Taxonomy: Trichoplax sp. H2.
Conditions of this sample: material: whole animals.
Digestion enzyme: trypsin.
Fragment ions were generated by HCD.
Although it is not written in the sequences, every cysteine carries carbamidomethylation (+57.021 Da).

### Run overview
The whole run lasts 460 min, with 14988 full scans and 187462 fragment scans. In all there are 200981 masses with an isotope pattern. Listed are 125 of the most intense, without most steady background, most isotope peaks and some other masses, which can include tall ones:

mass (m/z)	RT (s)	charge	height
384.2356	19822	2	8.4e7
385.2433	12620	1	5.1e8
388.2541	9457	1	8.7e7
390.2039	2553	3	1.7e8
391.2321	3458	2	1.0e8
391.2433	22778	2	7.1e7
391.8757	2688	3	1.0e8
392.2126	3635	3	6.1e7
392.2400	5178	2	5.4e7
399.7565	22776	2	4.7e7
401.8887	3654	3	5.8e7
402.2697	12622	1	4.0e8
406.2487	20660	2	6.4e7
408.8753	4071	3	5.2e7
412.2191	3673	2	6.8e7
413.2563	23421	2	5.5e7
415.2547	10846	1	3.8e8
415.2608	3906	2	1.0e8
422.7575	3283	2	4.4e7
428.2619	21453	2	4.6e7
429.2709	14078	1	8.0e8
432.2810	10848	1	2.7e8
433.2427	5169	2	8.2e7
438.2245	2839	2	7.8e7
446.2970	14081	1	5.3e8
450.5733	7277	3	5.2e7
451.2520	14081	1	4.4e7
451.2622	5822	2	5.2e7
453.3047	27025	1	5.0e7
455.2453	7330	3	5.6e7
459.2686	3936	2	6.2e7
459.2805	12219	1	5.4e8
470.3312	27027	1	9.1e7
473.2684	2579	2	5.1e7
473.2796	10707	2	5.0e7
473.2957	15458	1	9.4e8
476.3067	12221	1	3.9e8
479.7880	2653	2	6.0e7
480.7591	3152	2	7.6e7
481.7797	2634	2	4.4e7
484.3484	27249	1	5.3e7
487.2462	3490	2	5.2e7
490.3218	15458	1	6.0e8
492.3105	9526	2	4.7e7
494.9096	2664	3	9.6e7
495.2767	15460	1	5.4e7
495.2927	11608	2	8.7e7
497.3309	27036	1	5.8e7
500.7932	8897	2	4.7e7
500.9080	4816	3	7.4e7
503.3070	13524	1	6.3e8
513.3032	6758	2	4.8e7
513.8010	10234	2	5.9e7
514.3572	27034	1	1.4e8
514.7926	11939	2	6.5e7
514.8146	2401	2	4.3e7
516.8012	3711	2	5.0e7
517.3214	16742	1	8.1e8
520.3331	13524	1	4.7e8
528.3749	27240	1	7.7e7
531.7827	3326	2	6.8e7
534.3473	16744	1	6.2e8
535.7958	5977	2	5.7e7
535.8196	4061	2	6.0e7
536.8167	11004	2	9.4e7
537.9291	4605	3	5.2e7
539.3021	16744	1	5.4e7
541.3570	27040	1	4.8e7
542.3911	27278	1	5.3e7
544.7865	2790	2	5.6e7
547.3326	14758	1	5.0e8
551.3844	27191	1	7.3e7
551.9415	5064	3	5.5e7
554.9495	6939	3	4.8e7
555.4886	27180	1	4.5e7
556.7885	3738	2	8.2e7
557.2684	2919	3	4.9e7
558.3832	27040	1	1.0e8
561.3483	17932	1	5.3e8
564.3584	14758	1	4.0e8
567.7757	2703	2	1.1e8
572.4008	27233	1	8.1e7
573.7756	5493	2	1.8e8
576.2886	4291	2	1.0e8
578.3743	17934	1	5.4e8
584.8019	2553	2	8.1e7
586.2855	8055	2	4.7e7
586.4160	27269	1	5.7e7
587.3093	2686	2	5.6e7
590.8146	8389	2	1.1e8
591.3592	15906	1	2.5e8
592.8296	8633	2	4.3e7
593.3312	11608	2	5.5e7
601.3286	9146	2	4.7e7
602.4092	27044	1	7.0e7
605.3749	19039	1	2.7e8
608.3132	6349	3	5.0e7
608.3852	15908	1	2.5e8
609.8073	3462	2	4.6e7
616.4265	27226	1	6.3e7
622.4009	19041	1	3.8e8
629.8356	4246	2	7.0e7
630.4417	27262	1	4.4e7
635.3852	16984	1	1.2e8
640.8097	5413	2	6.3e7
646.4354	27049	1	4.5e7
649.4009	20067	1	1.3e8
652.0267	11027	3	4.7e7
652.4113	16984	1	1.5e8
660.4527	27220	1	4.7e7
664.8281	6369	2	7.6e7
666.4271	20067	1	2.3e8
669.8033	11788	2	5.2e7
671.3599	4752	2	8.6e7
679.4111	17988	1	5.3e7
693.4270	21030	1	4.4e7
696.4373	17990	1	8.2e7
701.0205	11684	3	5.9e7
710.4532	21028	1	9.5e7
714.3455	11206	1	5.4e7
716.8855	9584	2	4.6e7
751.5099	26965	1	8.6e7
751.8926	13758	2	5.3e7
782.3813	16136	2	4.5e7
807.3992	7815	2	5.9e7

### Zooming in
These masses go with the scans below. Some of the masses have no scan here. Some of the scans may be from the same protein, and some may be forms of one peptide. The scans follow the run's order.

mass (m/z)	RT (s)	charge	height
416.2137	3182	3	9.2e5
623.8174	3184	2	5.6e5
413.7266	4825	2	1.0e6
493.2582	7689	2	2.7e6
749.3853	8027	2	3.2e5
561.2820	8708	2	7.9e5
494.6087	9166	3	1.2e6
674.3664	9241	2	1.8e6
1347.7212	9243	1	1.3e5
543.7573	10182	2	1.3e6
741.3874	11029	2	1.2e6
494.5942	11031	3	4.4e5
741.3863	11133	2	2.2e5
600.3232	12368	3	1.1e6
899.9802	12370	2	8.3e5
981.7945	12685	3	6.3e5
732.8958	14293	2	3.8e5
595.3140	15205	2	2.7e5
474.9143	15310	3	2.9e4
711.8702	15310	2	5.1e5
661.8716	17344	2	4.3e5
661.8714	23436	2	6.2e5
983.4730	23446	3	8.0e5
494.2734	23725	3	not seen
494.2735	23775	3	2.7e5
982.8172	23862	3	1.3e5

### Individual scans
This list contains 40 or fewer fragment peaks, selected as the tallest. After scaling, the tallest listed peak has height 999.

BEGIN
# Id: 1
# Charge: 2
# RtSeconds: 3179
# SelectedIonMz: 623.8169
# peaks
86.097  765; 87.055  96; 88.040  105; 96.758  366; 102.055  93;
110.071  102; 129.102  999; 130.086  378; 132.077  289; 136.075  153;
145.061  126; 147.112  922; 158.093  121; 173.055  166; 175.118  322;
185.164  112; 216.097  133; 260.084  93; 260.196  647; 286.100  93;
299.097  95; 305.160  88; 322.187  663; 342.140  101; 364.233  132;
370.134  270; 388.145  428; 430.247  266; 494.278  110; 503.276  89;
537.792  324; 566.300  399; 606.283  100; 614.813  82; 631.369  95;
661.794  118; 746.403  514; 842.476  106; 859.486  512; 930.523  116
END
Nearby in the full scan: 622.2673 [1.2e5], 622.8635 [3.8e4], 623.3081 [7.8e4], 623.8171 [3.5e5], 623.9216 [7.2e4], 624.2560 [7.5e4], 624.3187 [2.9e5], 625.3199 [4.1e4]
Peak labels:
mz,ion
147.112,y1
260.196,y2
503.276,y4
631.369,y5
746.403,y6
859.486,y7
430.247,y7^2
930.523,y8
494.278,y9^2
537.792,y10^2
566.300,y11^2
173.055,b2
260.084,b3
388.145,b5
129.102,y1-H2O
130.086,y1-NH3
299.097,b4-H2O
370.134,b5-H2O
88.040,a1
145.061,a2
614.813,parent-H2O^2
216.097,internal SGA
86.097,imm L/I
87.055,imm N
102.055,imm E
Peptide: DGSGAIDKNELK (near certain)
From: EF-hand domain-containing protein (TRIADDRAFT_30001, B3S6T4, Trichoplax adhaerens)

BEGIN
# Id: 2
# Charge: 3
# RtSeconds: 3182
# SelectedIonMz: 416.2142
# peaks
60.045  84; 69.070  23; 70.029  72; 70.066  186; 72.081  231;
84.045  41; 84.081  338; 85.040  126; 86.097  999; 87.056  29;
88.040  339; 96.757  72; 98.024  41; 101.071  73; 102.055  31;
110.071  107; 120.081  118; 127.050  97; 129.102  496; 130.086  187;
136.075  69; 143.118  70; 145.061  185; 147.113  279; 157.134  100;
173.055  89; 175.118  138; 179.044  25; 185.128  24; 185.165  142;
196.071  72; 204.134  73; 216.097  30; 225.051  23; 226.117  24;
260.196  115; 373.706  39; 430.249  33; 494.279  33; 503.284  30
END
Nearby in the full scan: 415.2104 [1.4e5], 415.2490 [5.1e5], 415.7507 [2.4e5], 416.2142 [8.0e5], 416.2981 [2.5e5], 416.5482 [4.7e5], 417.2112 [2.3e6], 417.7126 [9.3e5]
The same neutral mass as scan 1, at another charge and at about the same time. Shared peaks include that scan's b2, y1, y2, y4, y7^2 and y9^2.
Peak labels:
mz,ion
147.113,y1
260.196,y2
503.284,y4
373.706,y6^2
430.249,y7^2
494.279,y9^2
173.055,b2
129.102,y1-H2O
130.086,y1-NH3
88.040,a1
145.061,a2
157.134,internal AI-CO
185.128,internal AI
216.097,internal SGA
60.045,imm S
84.045,imm E-H2O
84.081,imm K-NH3
86.097,imm L/I
87.056,imm N
102.055,imm E
Peptide: DGSGAIDKNELK (near certain)
From: EF-hand domain-containing protein (TRIADDRAFT_30001, B3S6T4, Trichoplax adhaerens)

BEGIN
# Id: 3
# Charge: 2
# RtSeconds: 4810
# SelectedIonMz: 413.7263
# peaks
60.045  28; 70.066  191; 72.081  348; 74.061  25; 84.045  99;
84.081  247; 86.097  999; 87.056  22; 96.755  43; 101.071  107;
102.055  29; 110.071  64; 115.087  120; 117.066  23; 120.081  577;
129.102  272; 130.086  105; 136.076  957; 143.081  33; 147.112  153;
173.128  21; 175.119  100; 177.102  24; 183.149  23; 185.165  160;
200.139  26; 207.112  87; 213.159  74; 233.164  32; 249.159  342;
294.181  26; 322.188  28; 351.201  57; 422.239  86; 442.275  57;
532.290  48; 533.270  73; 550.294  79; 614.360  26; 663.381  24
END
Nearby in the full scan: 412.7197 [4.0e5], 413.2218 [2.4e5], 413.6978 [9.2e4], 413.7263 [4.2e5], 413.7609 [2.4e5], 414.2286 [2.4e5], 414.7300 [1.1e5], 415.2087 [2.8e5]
Peak labels:
mz,ion
147.112,y1
294.181,y2
351.201,y3
422.239,y4
550.294,y5
663.381,y6
533.270,b5
129.102,y1-H2O
130.086,y1-NH3
249.159,a2
84.045,imm Q-NH3
84.081,imm K-NH3
86.097,imm L/I
101.071,imm Q
120.081,imm F
136.076,imm Y
Peptide: YLQAGFK (near certain)
From: GyrI-like small molecule binding domain-containing protein (TRIADDRAFT_53491, B3RPD1, Trichoplax adhaerens)

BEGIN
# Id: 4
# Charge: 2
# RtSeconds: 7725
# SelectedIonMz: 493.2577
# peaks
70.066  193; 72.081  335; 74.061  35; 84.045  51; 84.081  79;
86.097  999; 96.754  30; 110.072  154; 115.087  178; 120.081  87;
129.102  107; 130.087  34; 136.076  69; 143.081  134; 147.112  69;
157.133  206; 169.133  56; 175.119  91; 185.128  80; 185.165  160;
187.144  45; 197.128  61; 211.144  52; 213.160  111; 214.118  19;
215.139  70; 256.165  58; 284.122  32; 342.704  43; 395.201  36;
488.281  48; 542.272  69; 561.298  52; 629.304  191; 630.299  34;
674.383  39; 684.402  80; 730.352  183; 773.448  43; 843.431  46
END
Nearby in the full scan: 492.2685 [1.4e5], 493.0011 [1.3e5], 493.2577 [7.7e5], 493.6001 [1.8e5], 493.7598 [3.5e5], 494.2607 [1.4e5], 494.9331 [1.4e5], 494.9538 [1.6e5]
Peak labels:
mz,ion
175.119,y1
395.201,y3
542.272,y4
629.304,y5
730.352,y6
843.431,y7
143.081,b2
256.165,b3
115.087,a2
157.133,internal AL-CO
185.128,internal AL
187.144,internal LT-CO
197.128,internal LT-H2O
215.139,internal LT
74.061,imm T
86.097,imm L/I
120.081,imm F
136.076,imm Y
Peptide: AALTSFGYR (near certain)
From: EF-hand domain-containing protein (TRIADDRAFT_30001, B3S6T4, Trichoplax adhaerens)

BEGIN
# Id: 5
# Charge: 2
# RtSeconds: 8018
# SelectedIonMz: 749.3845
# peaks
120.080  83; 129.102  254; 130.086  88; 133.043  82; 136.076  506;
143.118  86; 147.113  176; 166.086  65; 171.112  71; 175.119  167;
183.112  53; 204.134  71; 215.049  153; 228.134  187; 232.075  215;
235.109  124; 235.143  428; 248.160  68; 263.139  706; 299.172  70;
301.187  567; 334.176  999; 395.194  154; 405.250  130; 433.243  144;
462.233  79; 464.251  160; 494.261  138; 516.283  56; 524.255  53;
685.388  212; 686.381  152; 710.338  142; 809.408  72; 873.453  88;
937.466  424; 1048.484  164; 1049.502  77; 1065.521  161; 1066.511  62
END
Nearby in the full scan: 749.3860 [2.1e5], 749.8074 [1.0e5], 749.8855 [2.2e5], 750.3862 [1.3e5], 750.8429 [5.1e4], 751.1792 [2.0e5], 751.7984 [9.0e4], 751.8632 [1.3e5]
Peak labels:
mz,ion
147.113,y1
248.160,y2
395.194,y3
494.261,y4
710.338,y6
809.408,y7
937.466,y9
1065.521,y10
263.139,b2
334.176,b3
433.243,b4
129.102,y1-H2O
130.086,y1-NH3
524.255,y10-H2O^2
235.143,a2
405.250,a4
143.118,internal AV-CO
171.112,internal AV
228.134,internal VQ
235.109,internal YA
299.172,internal AVQ
462.233,internal YAVQ
136.076,imm Y
Peptide: VYAVQGAVTDVM(ox)TK (near certain)
From: Uncharacterized protein (TRIADDRAFT_63899, B3RW73, Trichoplax adhaerens)

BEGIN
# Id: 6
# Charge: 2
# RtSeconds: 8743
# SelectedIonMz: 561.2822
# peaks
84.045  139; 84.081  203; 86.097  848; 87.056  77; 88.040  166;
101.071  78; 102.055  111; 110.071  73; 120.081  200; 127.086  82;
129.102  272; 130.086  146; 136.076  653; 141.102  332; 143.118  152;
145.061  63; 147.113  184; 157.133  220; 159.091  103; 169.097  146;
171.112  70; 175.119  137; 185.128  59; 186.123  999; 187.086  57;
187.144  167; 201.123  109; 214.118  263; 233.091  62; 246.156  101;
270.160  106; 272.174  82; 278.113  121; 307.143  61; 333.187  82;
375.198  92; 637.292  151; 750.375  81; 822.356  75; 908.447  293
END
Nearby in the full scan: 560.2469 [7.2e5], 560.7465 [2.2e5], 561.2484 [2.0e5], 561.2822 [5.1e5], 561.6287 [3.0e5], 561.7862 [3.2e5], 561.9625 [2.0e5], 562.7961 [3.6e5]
Peak labels:
mz,ion
175.119,y1
246.156,y2
375.198,y3
637.292,y5
750.375,y6
908.447,y8
214.118,b2
87.056,a1
186.123,a2
84.045,imm E-H2O
86.097,imm L/I
88.040,imm D
102.055,imm E
120.081,imm F
Peptide: NVGTIFDEAR (near certain)
From: GyrI-like small molecule binding domain-containing protein (TRIADDRAFT_53491, B3RPD1, Trichoplax adhaerens)

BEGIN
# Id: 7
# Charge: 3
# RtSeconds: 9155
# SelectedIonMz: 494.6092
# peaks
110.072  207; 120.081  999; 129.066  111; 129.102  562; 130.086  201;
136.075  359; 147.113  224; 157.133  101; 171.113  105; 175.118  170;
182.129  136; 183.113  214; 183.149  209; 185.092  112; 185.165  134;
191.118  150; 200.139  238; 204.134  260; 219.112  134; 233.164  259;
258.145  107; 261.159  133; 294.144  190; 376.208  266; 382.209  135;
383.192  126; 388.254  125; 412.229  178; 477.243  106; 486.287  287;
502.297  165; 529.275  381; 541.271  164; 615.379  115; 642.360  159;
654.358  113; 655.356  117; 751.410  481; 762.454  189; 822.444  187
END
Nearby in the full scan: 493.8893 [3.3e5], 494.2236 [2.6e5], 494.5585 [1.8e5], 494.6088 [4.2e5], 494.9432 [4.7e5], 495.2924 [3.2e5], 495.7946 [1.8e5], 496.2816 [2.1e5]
Peak labels:
mz,ion
147.113,y1
412.229,y3
541.271,y4
654.358,y5
751.410,y6
376.208,y6^2
822.444,y7
129.102,y1-H2O
130.086,y1-NH3
258.145,y2-NH3
382.209,b4-H2O
383.192,b4-NH3
529.275,b5-H2O
642.360,b6-H2O
171.113,internal VA
191.118,internal AF-CO
219.112,internal AF
233.164,internal FI-CO
261.159,internal FI
477.243,internal PLEH
110.072,imm H
120.081,imm F
Peptide: QTVAFIAPLEHQK (near certain)
From: GyrI-like small molecule binding domain-containing protein (TRIADDRAFT_53491, B3RPD1, Trichoplax adhaerens)

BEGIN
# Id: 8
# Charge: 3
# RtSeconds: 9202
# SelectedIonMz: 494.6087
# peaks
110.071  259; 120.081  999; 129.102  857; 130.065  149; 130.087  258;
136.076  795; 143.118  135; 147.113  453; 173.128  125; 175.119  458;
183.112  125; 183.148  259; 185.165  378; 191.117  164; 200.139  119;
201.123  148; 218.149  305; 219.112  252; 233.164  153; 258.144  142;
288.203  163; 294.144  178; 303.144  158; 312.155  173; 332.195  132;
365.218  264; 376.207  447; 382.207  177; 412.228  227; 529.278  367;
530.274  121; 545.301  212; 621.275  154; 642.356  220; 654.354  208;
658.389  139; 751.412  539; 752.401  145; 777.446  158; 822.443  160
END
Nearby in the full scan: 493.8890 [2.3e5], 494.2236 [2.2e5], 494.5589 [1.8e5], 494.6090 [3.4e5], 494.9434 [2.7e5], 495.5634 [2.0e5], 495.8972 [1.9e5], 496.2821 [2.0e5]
The same precursor as scan 7. Shared peaks include that scan's y1, y3, y5, y6, y6^2 and y7.
Peak labels:
mz,ion
147.113,y1
412.228,y3
654.354,y5
751.412,y6
376.207,y6^2
822.443,y7
129.102,y1-H2O
130.087,y1-NH3
258.144,y2-NH3
312.155,b3-NH3
382.207,b4-H2O
529.278,b5-H2O
642.356,b6-H2O
173.128,internal TV-CO
183.112,internal TV-H2O
191.117,internal AF-CO
201.123,internal TV
219.112,internal AF
332.195,internal AFI
110.071,imm H
120.081,imm F
Peptide: QTVAFIAPLEHQK (very likely)
From: GyrI-like small molecule binding domain-containing protein (TRIADDRAFT_53491, B3RPD1, Trichoplax adhaerens)

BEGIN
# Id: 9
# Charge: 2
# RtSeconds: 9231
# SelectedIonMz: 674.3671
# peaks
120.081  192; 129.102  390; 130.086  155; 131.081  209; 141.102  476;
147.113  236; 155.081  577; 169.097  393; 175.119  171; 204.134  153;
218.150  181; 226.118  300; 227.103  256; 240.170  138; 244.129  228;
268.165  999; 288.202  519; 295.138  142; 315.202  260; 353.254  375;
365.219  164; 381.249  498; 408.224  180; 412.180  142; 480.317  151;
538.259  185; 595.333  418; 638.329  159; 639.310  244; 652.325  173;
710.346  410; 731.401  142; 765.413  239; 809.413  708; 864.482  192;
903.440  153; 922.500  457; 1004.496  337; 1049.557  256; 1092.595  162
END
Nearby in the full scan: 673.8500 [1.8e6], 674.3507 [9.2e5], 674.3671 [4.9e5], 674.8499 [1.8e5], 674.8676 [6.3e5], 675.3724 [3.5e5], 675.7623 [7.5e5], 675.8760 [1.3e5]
Peak labels:
mz,ion
147.113,y1
204.134,y2
538.259,y5
639.310,y6
710.346,y7
809.413,y8
922.500,y9
1092.595,y11
595.333,y12^2
129.102,y1-H2O
130.086,y1-NH3
295.138,b4-H2O
408.224,b5-H2O
131.081,a2
226.118,internal APG
268.165,internal PGL
381.249,internal PGLI
480.317,internal PGLIV
Peptide: SAPGLIVATGNYGK (near certain)
From: VPS10 domain-containing protein (TRIADDRAFT_64119, B3S340, Trichoplax adhaerens)
Apparently also in the isolation window: APEGQVITADFAK (2+), giving b2 169.097, y2 218.150, y3 365.219, y6 652.325, y7 765.413, y8 864.482, y10 1049.557

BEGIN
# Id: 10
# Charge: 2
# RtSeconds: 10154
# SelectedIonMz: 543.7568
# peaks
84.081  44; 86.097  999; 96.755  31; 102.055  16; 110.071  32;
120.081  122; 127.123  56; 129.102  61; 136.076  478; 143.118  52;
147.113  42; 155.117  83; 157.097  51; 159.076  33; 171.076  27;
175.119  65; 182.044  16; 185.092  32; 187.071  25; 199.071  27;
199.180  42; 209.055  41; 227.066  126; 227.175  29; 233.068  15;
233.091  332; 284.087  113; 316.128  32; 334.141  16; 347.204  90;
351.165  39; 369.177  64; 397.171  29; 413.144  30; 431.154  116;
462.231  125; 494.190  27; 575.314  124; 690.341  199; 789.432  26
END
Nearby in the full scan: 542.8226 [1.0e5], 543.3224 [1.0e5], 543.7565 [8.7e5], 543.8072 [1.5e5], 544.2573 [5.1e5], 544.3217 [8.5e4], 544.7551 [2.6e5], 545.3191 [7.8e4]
Peak labels: none
Peptide: no reliable match

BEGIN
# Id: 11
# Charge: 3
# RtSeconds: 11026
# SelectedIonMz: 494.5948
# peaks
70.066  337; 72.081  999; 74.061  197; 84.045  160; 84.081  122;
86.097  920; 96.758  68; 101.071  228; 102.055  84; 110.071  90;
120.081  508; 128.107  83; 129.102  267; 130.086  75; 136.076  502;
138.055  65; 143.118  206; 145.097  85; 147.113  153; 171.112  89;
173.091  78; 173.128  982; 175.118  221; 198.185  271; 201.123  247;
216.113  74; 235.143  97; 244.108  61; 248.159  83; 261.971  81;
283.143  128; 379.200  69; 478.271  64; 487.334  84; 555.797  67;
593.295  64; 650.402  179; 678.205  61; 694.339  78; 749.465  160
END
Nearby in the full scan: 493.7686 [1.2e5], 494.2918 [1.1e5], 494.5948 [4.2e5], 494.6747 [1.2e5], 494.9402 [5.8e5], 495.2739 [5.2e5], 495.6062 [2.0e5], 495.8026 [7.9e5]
Compared with scan 5, this peptide measures about 15.99 Da lighter. Shared peaks include that scan's y1 and y2. Shifted by that mass: that scan's y3 to 379.200, y4 to 478.271, y6 to 694.339.
Peak labels:
mz,ion
147.113,y1
74.061,y1^2
248.159,y2
379.200,y3
478.271,y4
593.295,y5
694.339,y6
129.102,y1-H2O
130.086,y1-NH3
235.143,a2
72.081,imm V
84.045,imm Q-NH3
84.081,imm K-NH3
101.071,imm Q
136.076,imm Y
Peptide: VYAVQGAVTDVMTK (very likely)
From: Uncharacterized protein (TRIADDRAFT_63899, B3RW73, Trichoplax adhaerens)

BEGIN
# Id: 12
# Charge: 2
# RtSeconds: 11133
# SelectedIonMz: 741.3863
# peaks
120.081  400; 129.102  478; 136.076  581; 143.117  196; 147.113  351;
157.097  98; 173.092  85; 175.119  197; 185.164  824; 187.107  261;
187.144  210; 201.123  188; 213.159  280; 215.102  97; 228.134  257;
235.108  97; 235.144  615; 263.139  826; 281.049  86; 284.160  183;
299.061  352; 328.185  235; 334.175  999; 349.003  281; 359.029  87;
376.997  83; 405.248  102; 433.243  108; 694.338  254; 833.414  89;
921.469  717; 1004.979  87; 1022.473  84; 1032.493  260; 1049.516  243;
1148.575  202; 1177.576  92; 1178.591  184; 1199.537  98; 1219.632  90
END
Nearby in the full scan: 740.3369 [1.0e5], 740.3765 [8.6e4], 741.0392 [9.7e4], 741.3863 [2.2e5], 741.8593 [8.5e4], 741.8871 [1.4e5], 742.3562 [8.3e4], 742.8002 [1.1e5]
Relative to scan 5, this peptide measures about 16.00 Da lighter. Recurring here: scan 5's b2, b3, b4 and y1. Moved by the same mass: scan 5's y6 to 694.338, y9 to 921.469, y10 to 1049.516.
Peak labels:
mz,ion
147.113,y1
694.338,y6
921.469,y9
1049.516,y10
1219.632,y12
263.139,b2
334.175,b3
433.243,b4
129.102,y1-H2O
1032.493,y10-NH3
235.144,a2
405.248,a4
187.107,internal DV-CO
201.123,internal VT
215.102,internal DV
228.134,internal VQ
235.108,internal YA
136.076,imm Y
Peptide: VYAVQGAVTDVMTK (very likely)
From: Uncharacterized protein (TRIADDRAFT_63899, B3RW73, Trichoplax adhaerens)

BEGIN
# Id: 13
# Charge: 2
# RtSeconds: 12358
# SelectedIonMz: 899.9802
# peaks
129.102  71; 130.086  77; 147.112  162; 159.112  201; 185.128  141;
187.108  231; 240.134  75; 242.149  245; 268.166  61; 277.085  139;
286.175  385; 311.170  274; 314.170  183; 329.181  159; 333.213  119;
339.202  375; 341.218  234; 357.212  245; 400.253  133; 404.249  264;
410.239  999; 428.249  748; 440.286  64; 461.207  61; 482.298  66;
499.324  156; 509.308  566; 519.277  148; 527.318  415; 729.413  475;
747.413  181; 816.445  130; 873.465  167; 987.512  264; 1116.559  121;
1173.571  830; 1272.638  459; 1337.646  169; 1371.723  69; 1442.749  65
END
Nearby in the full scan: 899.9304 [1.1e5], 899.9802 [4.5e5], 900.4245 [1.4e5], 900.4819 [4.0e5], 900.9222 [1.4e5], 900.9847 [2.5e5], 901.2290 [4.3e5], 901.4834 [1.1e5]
Peak labels:
mz,ion
147.112,y1
333.213,y3
404.249,y4
519.277,y5
729.413,y7
816.445,y8
873.465,y9
987.512,y10
1116.559,y11
1173.571,y12
1272.638,y13
1371.723,y14
1442.749,y15
187.108,b2
286.175,b3
357.212,b4
428.249,b5
527.318,b6
129.102,y1-H2O
130.086,y1-NH3
268.166,b3-H2O
339.202,b4-H2O
410.239,b5-H2O
509.308,b6-H2O
159.112,a2
400.253,a5
499.324,a6
242.149,internal VAA
341.218,internal VVAA
Peptide: SVVAAVVGENGSPIDASVK (near certain)
From: GyrI-like small molecule binding domain-containing protein (TRIADDRAFT_53491, B3RPD1, Trichoplax adhaerens)

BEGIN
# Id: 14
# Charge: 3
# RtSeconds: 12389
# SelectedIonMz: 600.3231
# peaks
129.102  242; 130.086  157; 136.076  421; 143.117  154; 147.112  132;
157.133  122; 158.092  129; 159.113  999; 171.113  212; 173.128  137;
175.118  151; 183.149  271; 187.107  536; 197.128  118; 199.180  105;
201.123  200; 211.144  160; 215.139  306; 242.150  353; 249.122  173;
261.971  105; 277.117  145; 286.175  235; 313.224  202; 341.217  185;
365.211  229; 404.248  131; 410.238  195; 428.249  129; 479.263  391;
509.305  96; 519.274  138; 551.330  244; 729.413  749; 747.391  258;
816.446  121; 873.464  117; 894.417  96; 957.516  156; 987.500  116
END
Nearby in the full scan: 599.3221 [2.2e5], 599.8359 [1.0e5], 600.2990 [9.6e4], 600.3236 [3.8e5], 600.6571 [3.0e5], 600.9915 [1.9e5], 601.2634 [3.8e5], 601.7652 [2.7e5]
Same neutral mass as scan 13, at another charge. The peaks in common include scan 13's b5, y1, y4, y5, y7, y8, y9 and y10.
Peak labels:
mz,ion
147.112,y1
404.248,y4
519.274,y5
729.413,y7
365.211,y7^2
816.446,y8
873.464,y9
987.500,y10
187.107,b2
286.175,b3
428.249,b5
129.102,y1-H2O
130.086,y1-NH3
410.238,b5-H2O
509.305,b6-H2O
159.113,a2
143.117,internal VA-CO
171.113,internal VA
183.149,internal PI-CO
211.144,internal PI
242.150,internal VAA
341.217,internal VVAA
Peptide: SVVAAVVGENGSPIDASVK (near certain)
From: GyrI-like small molecule binding domain-containing protein (TRIADDRAFT_53491, B3RPD1, Trichoplax adhaerens)

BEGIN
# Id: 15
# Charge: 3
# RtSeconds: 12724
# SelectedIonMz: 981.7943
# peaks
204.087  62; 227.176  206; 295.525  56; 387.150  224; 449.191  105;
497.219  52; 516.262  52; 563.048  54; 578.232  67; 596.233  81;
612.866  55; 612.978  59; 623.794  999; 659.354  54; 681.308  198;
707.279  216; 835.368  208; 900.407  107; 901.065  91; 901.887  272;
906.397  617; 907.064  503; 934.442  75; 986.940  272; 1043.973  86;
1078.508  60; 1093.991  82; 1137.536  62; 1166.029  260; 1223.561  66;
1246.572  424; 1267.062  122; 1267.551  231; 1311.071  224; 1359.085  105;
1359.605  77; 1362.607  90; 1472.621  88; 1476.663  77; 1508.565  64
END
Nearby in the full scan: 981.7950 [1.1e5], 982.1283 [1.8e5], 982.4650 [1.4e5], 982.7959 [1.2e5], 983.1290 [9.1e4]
Peak labels:
mz,ion
449.191,y3
578.232,y4
707.279,y5
835.368,y6
934.442,y7
1246.572,y10
623.794,y10^2
681.308,y11^2
1476.663,y12
901.887,y14^2
986.940,y16^2
1093.991,y18^2
1137.536,y19^2
1166.029,y20^2
1223.561,y21^2
1267.062,y22^2
1359.085,y24^2
227.176,b2
387.150,internal PSSD
Peptide: LLPSSDGSTLGIYYDDPNTVKEENCR (near certain)
From: GyrI-like small molecule binding domain-containing protein (TRIADDRAFT_53491, B3RPD1, Trichoplax adhaerens)

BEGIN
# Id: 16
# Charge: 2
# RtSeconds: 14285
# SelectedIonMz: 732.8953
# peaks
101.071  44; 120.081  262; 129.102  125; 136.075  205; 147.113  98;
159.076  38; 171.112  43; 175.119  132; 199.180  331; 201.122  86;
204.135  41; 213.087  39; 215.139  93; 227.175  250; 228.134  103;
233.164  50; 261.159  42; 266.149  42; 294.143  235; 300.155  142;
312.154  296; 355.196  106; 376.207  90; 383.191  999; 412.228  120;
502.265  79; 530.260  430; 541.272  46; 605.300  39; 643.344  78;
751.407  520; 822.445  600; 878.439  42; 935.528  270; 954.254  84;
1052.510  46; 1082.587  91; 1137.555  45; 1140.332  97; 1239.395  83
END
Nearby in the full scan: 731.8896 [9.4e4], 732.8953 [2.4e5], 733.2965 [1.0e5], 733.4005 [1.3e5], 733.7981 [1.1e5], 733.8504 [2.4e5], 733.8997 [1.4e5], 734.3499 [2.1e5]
Against scan 8, this peptide measures about 17.03 Da lighter. Shared peaks include scan 8's y1, y3, y6, y6^2 and y7.
Peak labels:
mz,ion
147.113,y1
412.228,y3
541.272,y4
751.407,y6
376.207,y6^2
822.445,y7
935.528,y8
1082.587,y9
213.087,b2
312.154,b3
383.191,b4
530.260,b5
643.344,b6
129.102,y1-H2O
294.143,b3-H2O
355.196,a4
502.265,a5
171.112,internal VA
201.122,internal TV
233.164,internal FI-CO
261.159,internal FI
605.300,internal PLEHQ
101.071,imm Q
120.081,imm F
Peptide: (pyro)-QTVAFIAPLEHQK (near certain)
From: GyrI-like small molecule binding domain-containing protein (TRIADDRAFT_53491, B3RPD1, Trichoplax adhaerens)

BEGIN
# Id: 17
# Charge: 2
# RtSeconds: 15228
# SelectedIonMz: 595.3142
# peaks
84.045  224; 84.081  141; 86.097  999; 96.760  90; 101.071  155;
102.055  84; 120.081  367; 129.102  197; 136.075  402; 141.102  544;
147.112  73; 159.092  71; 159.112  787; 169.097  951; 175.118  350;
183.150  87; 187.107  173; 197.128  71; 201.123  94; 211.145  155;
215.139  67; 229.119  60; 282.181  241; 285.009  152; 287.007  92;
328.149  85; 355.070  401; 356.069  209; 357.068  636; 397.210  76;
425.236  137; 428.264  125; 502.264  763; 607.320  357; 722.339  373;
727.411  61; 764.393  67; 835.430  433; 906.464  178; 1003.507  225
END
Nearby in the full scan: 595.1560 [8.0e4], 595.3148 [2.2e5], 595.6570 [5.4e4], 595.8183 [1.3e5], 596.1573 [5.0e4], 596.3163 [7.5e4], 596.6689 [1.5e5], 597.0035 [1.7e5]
Peak labels:
mz,ion
175.118,y1
607.320,y5
722.339,y6
835.430,y7
906.464,y8
1003.507,y9
502.264,y9^2
187.107,b2
169.097,b2-H2O
159.112,a2
197.128,internal VP
201.123,internal LD-CO
229.119,internal LD
282.181,internal PAL
397.210,internal PALD
86.097,imm L/I
120.081,imm F
Peptide: SVPALDGLFDR (near certain)
From: Uncharacterized protein (TRIADDRAFT_63899, B3RW73, Trichoplax adhaerens)

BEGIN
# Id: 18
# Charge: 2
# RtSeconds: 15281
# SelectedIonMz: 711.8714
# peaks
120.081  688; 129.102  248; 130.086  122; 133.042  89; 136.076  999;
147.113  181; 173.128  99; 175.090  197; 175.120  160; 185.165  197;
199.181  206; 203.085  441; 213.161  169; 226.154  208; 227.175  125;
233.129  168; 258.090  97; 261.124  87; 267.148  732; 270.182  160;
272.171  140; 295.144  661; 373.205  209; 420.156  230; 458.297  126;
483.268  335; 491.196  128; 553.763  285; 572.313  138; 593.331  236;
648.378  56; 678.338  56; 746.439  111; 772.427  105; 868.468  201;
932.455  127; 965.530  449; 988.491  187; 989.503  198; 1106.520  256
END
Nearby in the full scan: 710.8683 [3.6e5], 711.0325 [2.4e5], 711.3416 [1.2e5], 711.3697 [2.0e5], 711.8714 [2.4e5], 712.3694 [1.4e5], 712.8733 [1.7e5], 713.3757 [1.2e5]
Peak labels:
mz,ion
373.205,y3
868.468,y8
965.530,y9
483.268,y9^2
295.144,b2
267.148,a2
226.154,internal PK
233.129,internal YP-CO
261.124,internal YP
593.331,internal PPGIEV
120.081,imm F
136.076,imm Y
Peptide: FFYPPGIEVPKE (very likely)
From: GyrI-like small molecule binding domain-containing protein (TRIADDRAFT_53491, B3RPD1, Trichoplax adhaerens)

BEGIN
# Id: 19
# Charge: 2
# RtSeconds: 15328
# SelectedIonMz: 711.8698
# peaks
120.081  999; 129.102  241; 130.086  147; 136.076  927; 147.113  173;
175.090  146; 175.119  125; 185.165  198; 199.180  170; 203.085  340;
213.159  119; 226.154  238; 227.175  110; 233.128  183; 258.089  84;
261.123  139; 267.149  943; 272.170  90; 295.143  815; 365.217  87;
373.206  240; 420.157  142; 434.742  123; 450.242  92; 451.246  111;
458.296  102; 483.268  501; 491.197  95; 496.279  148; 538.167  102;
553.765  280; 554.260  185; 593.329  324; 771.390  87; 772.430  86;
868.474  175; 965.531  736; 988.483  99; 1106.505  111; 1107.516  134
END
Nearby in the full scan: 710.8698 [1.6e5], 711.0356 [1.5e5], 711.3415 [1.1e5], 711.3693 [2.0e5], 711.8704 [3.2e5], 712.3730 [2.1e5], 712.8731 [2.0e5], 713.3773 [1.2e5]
Same precursor as scan 18. The peaks in common include that scan's b2, y3, y8, y9 and y9^2.
Peak labels:
mz,ion
373.206,y3
868.474,y8
434.742,y8^2
965.531,y9
483.268,y9^2
295.143,b2
267.149,a2
226.154,internal PK
233.128,internal YP-CO
261.123,internal YP
365.217,internal PPGI
496.279,internal PGIEV
593.329,internal PPGIEV
120.081,imm F
136.076,imm Y
Peptide: FFYPPGIEVPKE (very likely)
From: GyrI-like small molecule binding domain-containing protein (TRIADDRAFT_53491, B3RPD1, Trichoplax adhaerens)

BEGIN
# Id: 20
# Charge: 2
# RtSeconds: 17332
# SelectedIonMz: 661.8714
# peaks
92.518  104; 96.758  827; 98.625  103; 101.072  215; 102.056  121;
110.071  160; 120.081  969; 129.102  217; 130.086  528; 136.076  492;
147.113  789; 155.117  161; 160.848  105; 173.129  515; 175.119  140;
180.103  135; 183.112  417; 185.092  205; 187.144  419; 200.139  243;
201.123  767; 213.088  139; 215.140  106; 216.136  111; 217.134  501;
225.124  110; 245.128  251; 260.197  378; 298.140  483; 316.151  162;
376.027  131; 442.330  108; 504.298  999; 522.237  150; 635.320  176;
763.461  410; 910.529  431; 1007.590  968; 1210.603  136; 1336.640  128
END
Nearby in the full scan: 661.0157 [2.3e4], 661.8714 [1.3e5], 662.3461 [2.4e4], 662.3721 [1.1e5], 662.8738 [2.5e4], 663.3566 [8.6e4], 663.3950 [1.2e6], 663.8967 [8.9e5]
Peak labels:
mz,ion
147.113,y1
260.197,y2
763.461,y6
910.529,y7
1007.590,y8
504.298,y8^2
201.123,b2
316.151,b3
129.102,y1-H2O
130.086,y1-NH3
183.112,b2-H2O
298.140,b3-H2O
173.129,a2
185.092,internal DP-CO
213.088,internal DP
217.134,internal PF-CO
245.128,internal PF
522.237,internal PFYN
635.320,internal PFYNI
120.081,imm F
136.076,imm Y
Peptide: LSDPFYNILIK (near certain)
From: EF-hand domain-containing protein (TRIADDRAFT_30001, B3S6T4, Trichoplax adhaerens)

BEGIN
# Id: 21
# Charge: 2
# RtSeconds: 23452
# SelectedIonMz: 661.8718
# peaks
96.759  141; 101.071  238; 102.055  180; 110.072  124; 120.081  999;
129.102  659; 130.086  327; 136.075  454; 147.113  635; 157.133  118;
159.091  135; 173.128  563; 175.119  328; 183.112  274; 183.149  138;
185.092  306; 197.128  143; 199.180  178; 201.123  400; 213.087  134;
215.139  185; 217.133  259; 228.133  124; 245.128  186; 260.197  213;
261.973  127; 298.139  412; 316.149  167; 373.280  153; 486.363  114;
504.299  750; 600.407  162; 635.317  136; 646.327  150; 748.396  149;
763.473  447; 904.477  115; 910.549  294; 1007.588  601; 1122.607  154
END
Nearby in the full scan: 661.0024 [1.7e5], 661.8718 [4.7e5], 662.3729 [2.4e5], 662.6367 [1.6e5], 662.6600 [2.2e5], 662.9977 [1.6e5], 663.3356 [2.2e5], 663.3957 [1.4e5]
The same precursor as scan 20, but 102 min later. Recurring here: that scan's b2, b3, y1, y2, y6, y7, y8 and y8^2.
Peak labels:
mz,ion
147.113,y1
260.197,y2
373.280,y3
486.363,y4
600.407,y5
763.473,y6
910.549,y7
1007.588,y8
504.299,y8^2
1122.607,y9
201.123,b2
316.149,b3
129.102,y1-H2O
130.086,y1-NH3
183.112,b2-H2O
298.139,b3-H2O
173.128,a2
185.092,internal DP-CO
213.087,internal DP
217.133,internal PF-CO
228.133,internal NI
245.128,internal PF
635.317,internal PFYNI
748.396,internal PFYNIL
120.081,imm F
136.075,imm Y
Peptide: LSDPFYNILIK (near certain)
From: EF-hand domain-containing protein (TRIADDRAFT_30001, B3S6T4, Trichoplax adhaerens)

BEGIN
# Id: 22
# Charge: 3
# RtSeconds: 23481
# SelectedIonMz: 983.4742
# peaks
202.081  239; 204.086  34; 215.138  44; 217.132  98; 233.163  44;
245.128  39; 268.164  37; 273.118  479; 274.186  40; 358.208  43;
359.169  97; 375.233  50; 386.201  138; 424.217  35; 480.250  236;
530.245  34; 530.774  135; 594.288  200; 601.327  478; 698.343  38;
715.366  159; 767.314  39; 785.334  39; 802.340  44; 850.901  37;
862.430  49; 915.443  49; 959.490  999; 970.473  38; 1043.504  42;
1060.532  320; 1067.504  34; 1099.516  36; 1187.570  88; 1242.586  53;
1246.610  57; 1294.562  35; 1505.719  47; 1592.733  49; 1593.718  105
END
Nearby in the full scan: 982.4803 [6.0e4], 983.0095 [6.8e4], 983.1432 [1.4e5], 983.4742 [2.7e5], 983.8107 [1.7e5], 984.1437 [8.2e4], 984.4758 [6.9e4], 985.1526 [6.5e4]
Peak labels:
mz,ion
274.186,y2
375.233,y3
601.327,y5
715.366,y6
862.430,y7
959.490,y8
480.250,y8^2
1060.532,y9
530.774,y9^2
1246.610,y10
1505.719,y13
1592.733,y14
202.081,b2
273.118,b3
386.201,b4
802.340,b8
915.443,b9
1043.504,b10
1242.586,b12
358.208,y3-NH3
698.343,y6-NH3
785.334,b8-NH3
245.128,a3
215.138,internal IT
359.169,internal PFN
Peptide: SNAITADELQQALSN(deam)GSWTPFNPETVR via the M+1 peak (very likely)
From: EF-hand domain-containing protein (TRIADDRAFT_30001, B3S6T4, Trichoplax adhaerens)

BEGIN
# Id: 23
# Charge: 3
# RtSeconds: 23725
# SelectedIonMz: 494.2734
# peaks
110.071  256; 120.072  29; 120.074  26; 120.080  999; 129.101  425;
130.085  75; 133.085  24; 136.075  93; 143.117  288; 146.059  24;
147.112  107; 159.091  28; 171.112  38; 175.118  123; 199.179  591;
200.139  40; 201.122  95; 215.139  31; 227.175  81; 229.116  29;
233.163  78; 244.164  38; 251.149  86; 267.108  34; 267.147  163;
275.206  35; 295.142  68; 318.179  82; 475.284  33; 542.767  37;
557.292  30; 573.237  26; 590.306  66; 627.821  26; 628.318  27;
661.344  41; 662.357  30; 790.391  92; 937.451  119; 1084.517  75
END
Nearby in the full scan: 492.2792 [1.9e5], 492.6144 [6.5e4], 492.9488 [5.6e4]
Peak labels:
mz,ion
147.112,y1
275.206,y2
475.284,y4
590.306,y5
661.344,y6
790.391,y7
937.451,y8
1084.517,y9
542.767,y9^2
627.821,y11^2
227.175,b2
129.101,y1-H2O
130.085,y1-NH3
199.179,a2
143.117,internal IG-CO
171.112,internal IG
200.139,internal AK
267.147,internal FF-CO
295.142,internal FF
318.179,internal GIF
120.080,imm F
628.318,y11^2 M+1
Peptide: LIGIFFEADEAKK (near certain)
From: Uncharacterized protein (TRIADDRAFT_63899, B3RW73, Trichoplax adhaerens)

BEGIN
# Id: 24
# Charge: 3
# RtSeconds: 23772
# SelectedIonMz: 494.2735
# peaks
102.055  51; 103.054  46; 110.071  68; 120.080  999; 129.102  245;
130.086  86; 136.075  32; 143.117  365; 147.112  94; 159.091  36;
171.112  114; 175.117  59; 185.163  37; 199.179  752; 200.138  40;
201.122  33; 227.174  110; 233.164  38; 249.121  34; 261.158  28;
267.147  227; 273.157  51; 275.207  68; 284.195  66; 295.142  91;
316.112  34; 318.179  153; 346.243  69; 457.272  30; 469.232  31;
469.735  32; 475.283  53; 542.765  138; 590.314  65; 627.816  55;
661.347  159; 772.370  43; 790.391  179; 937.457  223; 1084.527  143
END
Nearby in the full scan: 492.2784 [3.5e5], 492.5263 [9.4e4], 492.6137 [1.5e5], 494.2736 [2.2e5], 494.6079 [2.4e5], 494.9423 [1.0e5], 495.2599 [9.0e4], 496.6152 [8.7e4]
The same precursor as scan 23. The peaks in common include scan 23's y4, y5, y6, y7, y8, y9, y9^2 and y11^2.
Peak labels:
mz,ion
147.112,y1
275.207,y2
346.243,y3
475.283,y4
590.314,y5
661.347,y6
790.391,y7
937.457,y8
469.232,y8^2
1084.527,y9
542.765,y9^2
627.816,y11^2
227.174,b2
284.195,b3
129.102,y1-H2O
130.086,y1-NH3
457.272,y4-H2O
199.179,a2
143.117,internal IG-CO
171.112,internal IG
200.138,internal AK
233.164,internal IF-CO
261.158,internal IF
267.147,internal FF-CO
295.142,internal FF
316.112,internal EAD
318.179,internal GIF
102.055,imm E
120.080,imm F
469.735,y8^2 M+1
Peptide: LIGIFFEADEAKK (near certain)
From: Uncharacterized protein (TRIADDRAFT_63899, B3RW73, Trichoplax adhaerens)

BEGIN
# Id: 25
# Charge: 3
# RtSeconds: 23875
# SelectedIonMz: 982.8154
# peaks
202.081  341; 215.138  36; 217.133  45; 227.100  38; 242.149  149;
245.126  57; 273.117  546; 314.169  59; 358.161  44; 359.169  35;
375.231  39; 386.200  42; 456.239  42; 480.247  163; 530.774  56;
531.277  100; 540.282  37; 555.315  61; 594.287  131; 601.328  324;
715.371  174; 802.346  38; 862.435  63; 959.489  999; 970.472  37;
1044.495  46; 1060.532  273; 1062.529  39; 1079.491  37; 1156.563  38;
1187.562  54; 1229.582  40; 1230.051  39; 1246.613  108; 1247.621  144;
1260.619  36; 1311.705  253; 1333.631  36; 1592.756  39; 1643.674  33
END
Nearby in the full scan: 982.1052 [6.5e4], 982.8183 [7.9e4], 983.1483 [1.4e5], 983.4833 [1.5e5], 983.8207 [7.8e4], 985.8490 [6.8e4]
Peak labels:
mz,ion
375.231,y3
601.328,y5
715.371,y6
862.435,y7
959.489,y8
480.247,y8^2
1060.532,y9
530.774,y9^2
1246.613,y10
1333.631,y11
202.081,b2
273.117,b3
386.200,b4
802.346,b8
1229.582,y10-NH3
540.282,b6-H2O
245.126,a3
215.138,internal IT
227.100,internal PE
242.149,internal LQ
358.161,internal DEL
359.169,internal PFN
1247.621,y10 M+1
Peptide: SNAITADELQQALSNGSWTPFNPETVR (very likely)
From: EF-hand domain-containing protein (TRIADDRAFT_30001, B3S6T4, Trichoplax adhaerens)

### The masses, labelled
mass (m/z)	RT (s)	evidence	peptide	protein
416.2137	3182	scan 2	DGSGAIDKNELK	EF-hand domain-containing protein (B3S6T4)
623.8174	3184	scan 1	DGSGAIDKNELK	EF-hand domain-containing protein (B3S6T4)
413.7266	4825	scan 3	YLQAGFK	GyrI-like small molecule binding domain-containing protein (B3RPD1)
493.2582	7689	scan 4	AALTSFGYR	EF-hand domain-containing protein (B3S6T4)
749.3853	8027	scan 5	VYAVQGAVTDVM(ox)TK	Uncharacterized protein (B3RW73)
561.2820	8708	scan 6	NVGTIFDEAR	GyrI-like small molecule binding domain-containing protein (B3RPD1)
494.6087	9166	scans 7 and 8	QTVAFIAPLEHQK	GyrI-like small molecule binding domain-containing protein (B3RPD1)
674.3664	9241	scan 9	SAPGLIVATGNYGK	VPS10 domain-containing protein (B3S340)
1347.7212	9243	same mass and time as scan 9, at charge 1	SAPGLIVATGNYGK	VPS10 domain-containing protein (B3S340)
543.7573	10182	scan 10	no label	-
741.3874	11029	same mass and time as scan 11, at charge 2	VYAVQGAVTDVMTK	Uncharacterized protein (B3RW73)
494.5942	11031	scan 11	VYAVQGAVTDVMTK	Uncharacterized protein (B3RW73)
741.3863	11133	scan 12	VYAVQGAVTDVMTK	Uncharacterized protein (B3RW73)
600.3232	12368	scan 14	SVVAAVVGENGSPIDASVK	GyrI-like small molecule binding domain-containing protein (B3RPD1)
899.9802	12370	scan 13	SVVAAVVGENGSPIDASVK	GyrI-like small molecule binding domain-containing protein (B3RPD1)
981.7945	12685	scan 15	LLPSSDGSTLGIYYDDPNTVKEENCR	GyrI-like small molecule binding domain-containing protein (B3RPD1)
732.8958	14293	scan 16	(pyro)-QTVAFIAPLEHQK	GyrI-like small molecule binding domain-containing protein (B3RPD1)
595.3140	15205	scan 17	SVPALDGLFDR	Uncharacterized protein (B3RW73)
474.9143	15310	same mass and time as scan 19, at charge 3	FFYPPGIEVPKE	GyrI-like small molecule binding domain-containing protein (B3RPD1)
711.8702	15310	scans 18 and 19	FFYPPGIEVPKE	GyrI-like small molecule binding domain-containing protein (B3RPD1)
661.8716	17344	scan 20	LSDPFYNILIK	EF-hand domain-containing protein (B3S6T4)
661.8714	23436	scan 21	LSDPFYNILIK	EF-hand domain-containing protein (B3S6T4)
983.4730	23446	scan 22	SNAITADELQQALSN(deam)GSWTPFNPETVR via the M+1 peak	EF-hand domain-containing protein (B3S6T4)
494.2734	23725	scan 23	LIGIFFEADEAKK	Uncharacterized protein (B3RW73)
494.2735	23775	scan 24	LIGIFFEADEAKK	Uncharacterized protein (B3RW73)
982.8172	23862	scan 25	SNAITADELQQALSNGSWTPFNPETVR	EF-hand domain-containing protein (B3S6T4)

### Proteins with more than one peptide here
- Scans 1, 2, 4, 20, 21, 22 and 25: 4 peptides of EF-hand domain-containing protein (TRIADDRAFT_30001, B3S6T4, Trichoplax adhaerens). These scans cover residues 31-57 and 96-127 of its 183 residues.
- Scans 3, 6, 7, 8, 13, 14, 15, 16, 18 and 19: 6 peptides of GyrI-like small molecule binding domain-containing protein (TRIADDRAFT_53491, B3RPD1, Trichoplax adhaerens). These scans cover residues 58-67, 69-113, 116-122 and 177-201 of its 201 residues.
- Scans 5, 11, 12, 17, 23 and 24: 3 peptides of Uncharacterized protein (TRIADDRAFT_63899, B3RW73, Trichoplax adhaerens). These scans cover residues 90-116 and 176-186 of its 205 residues.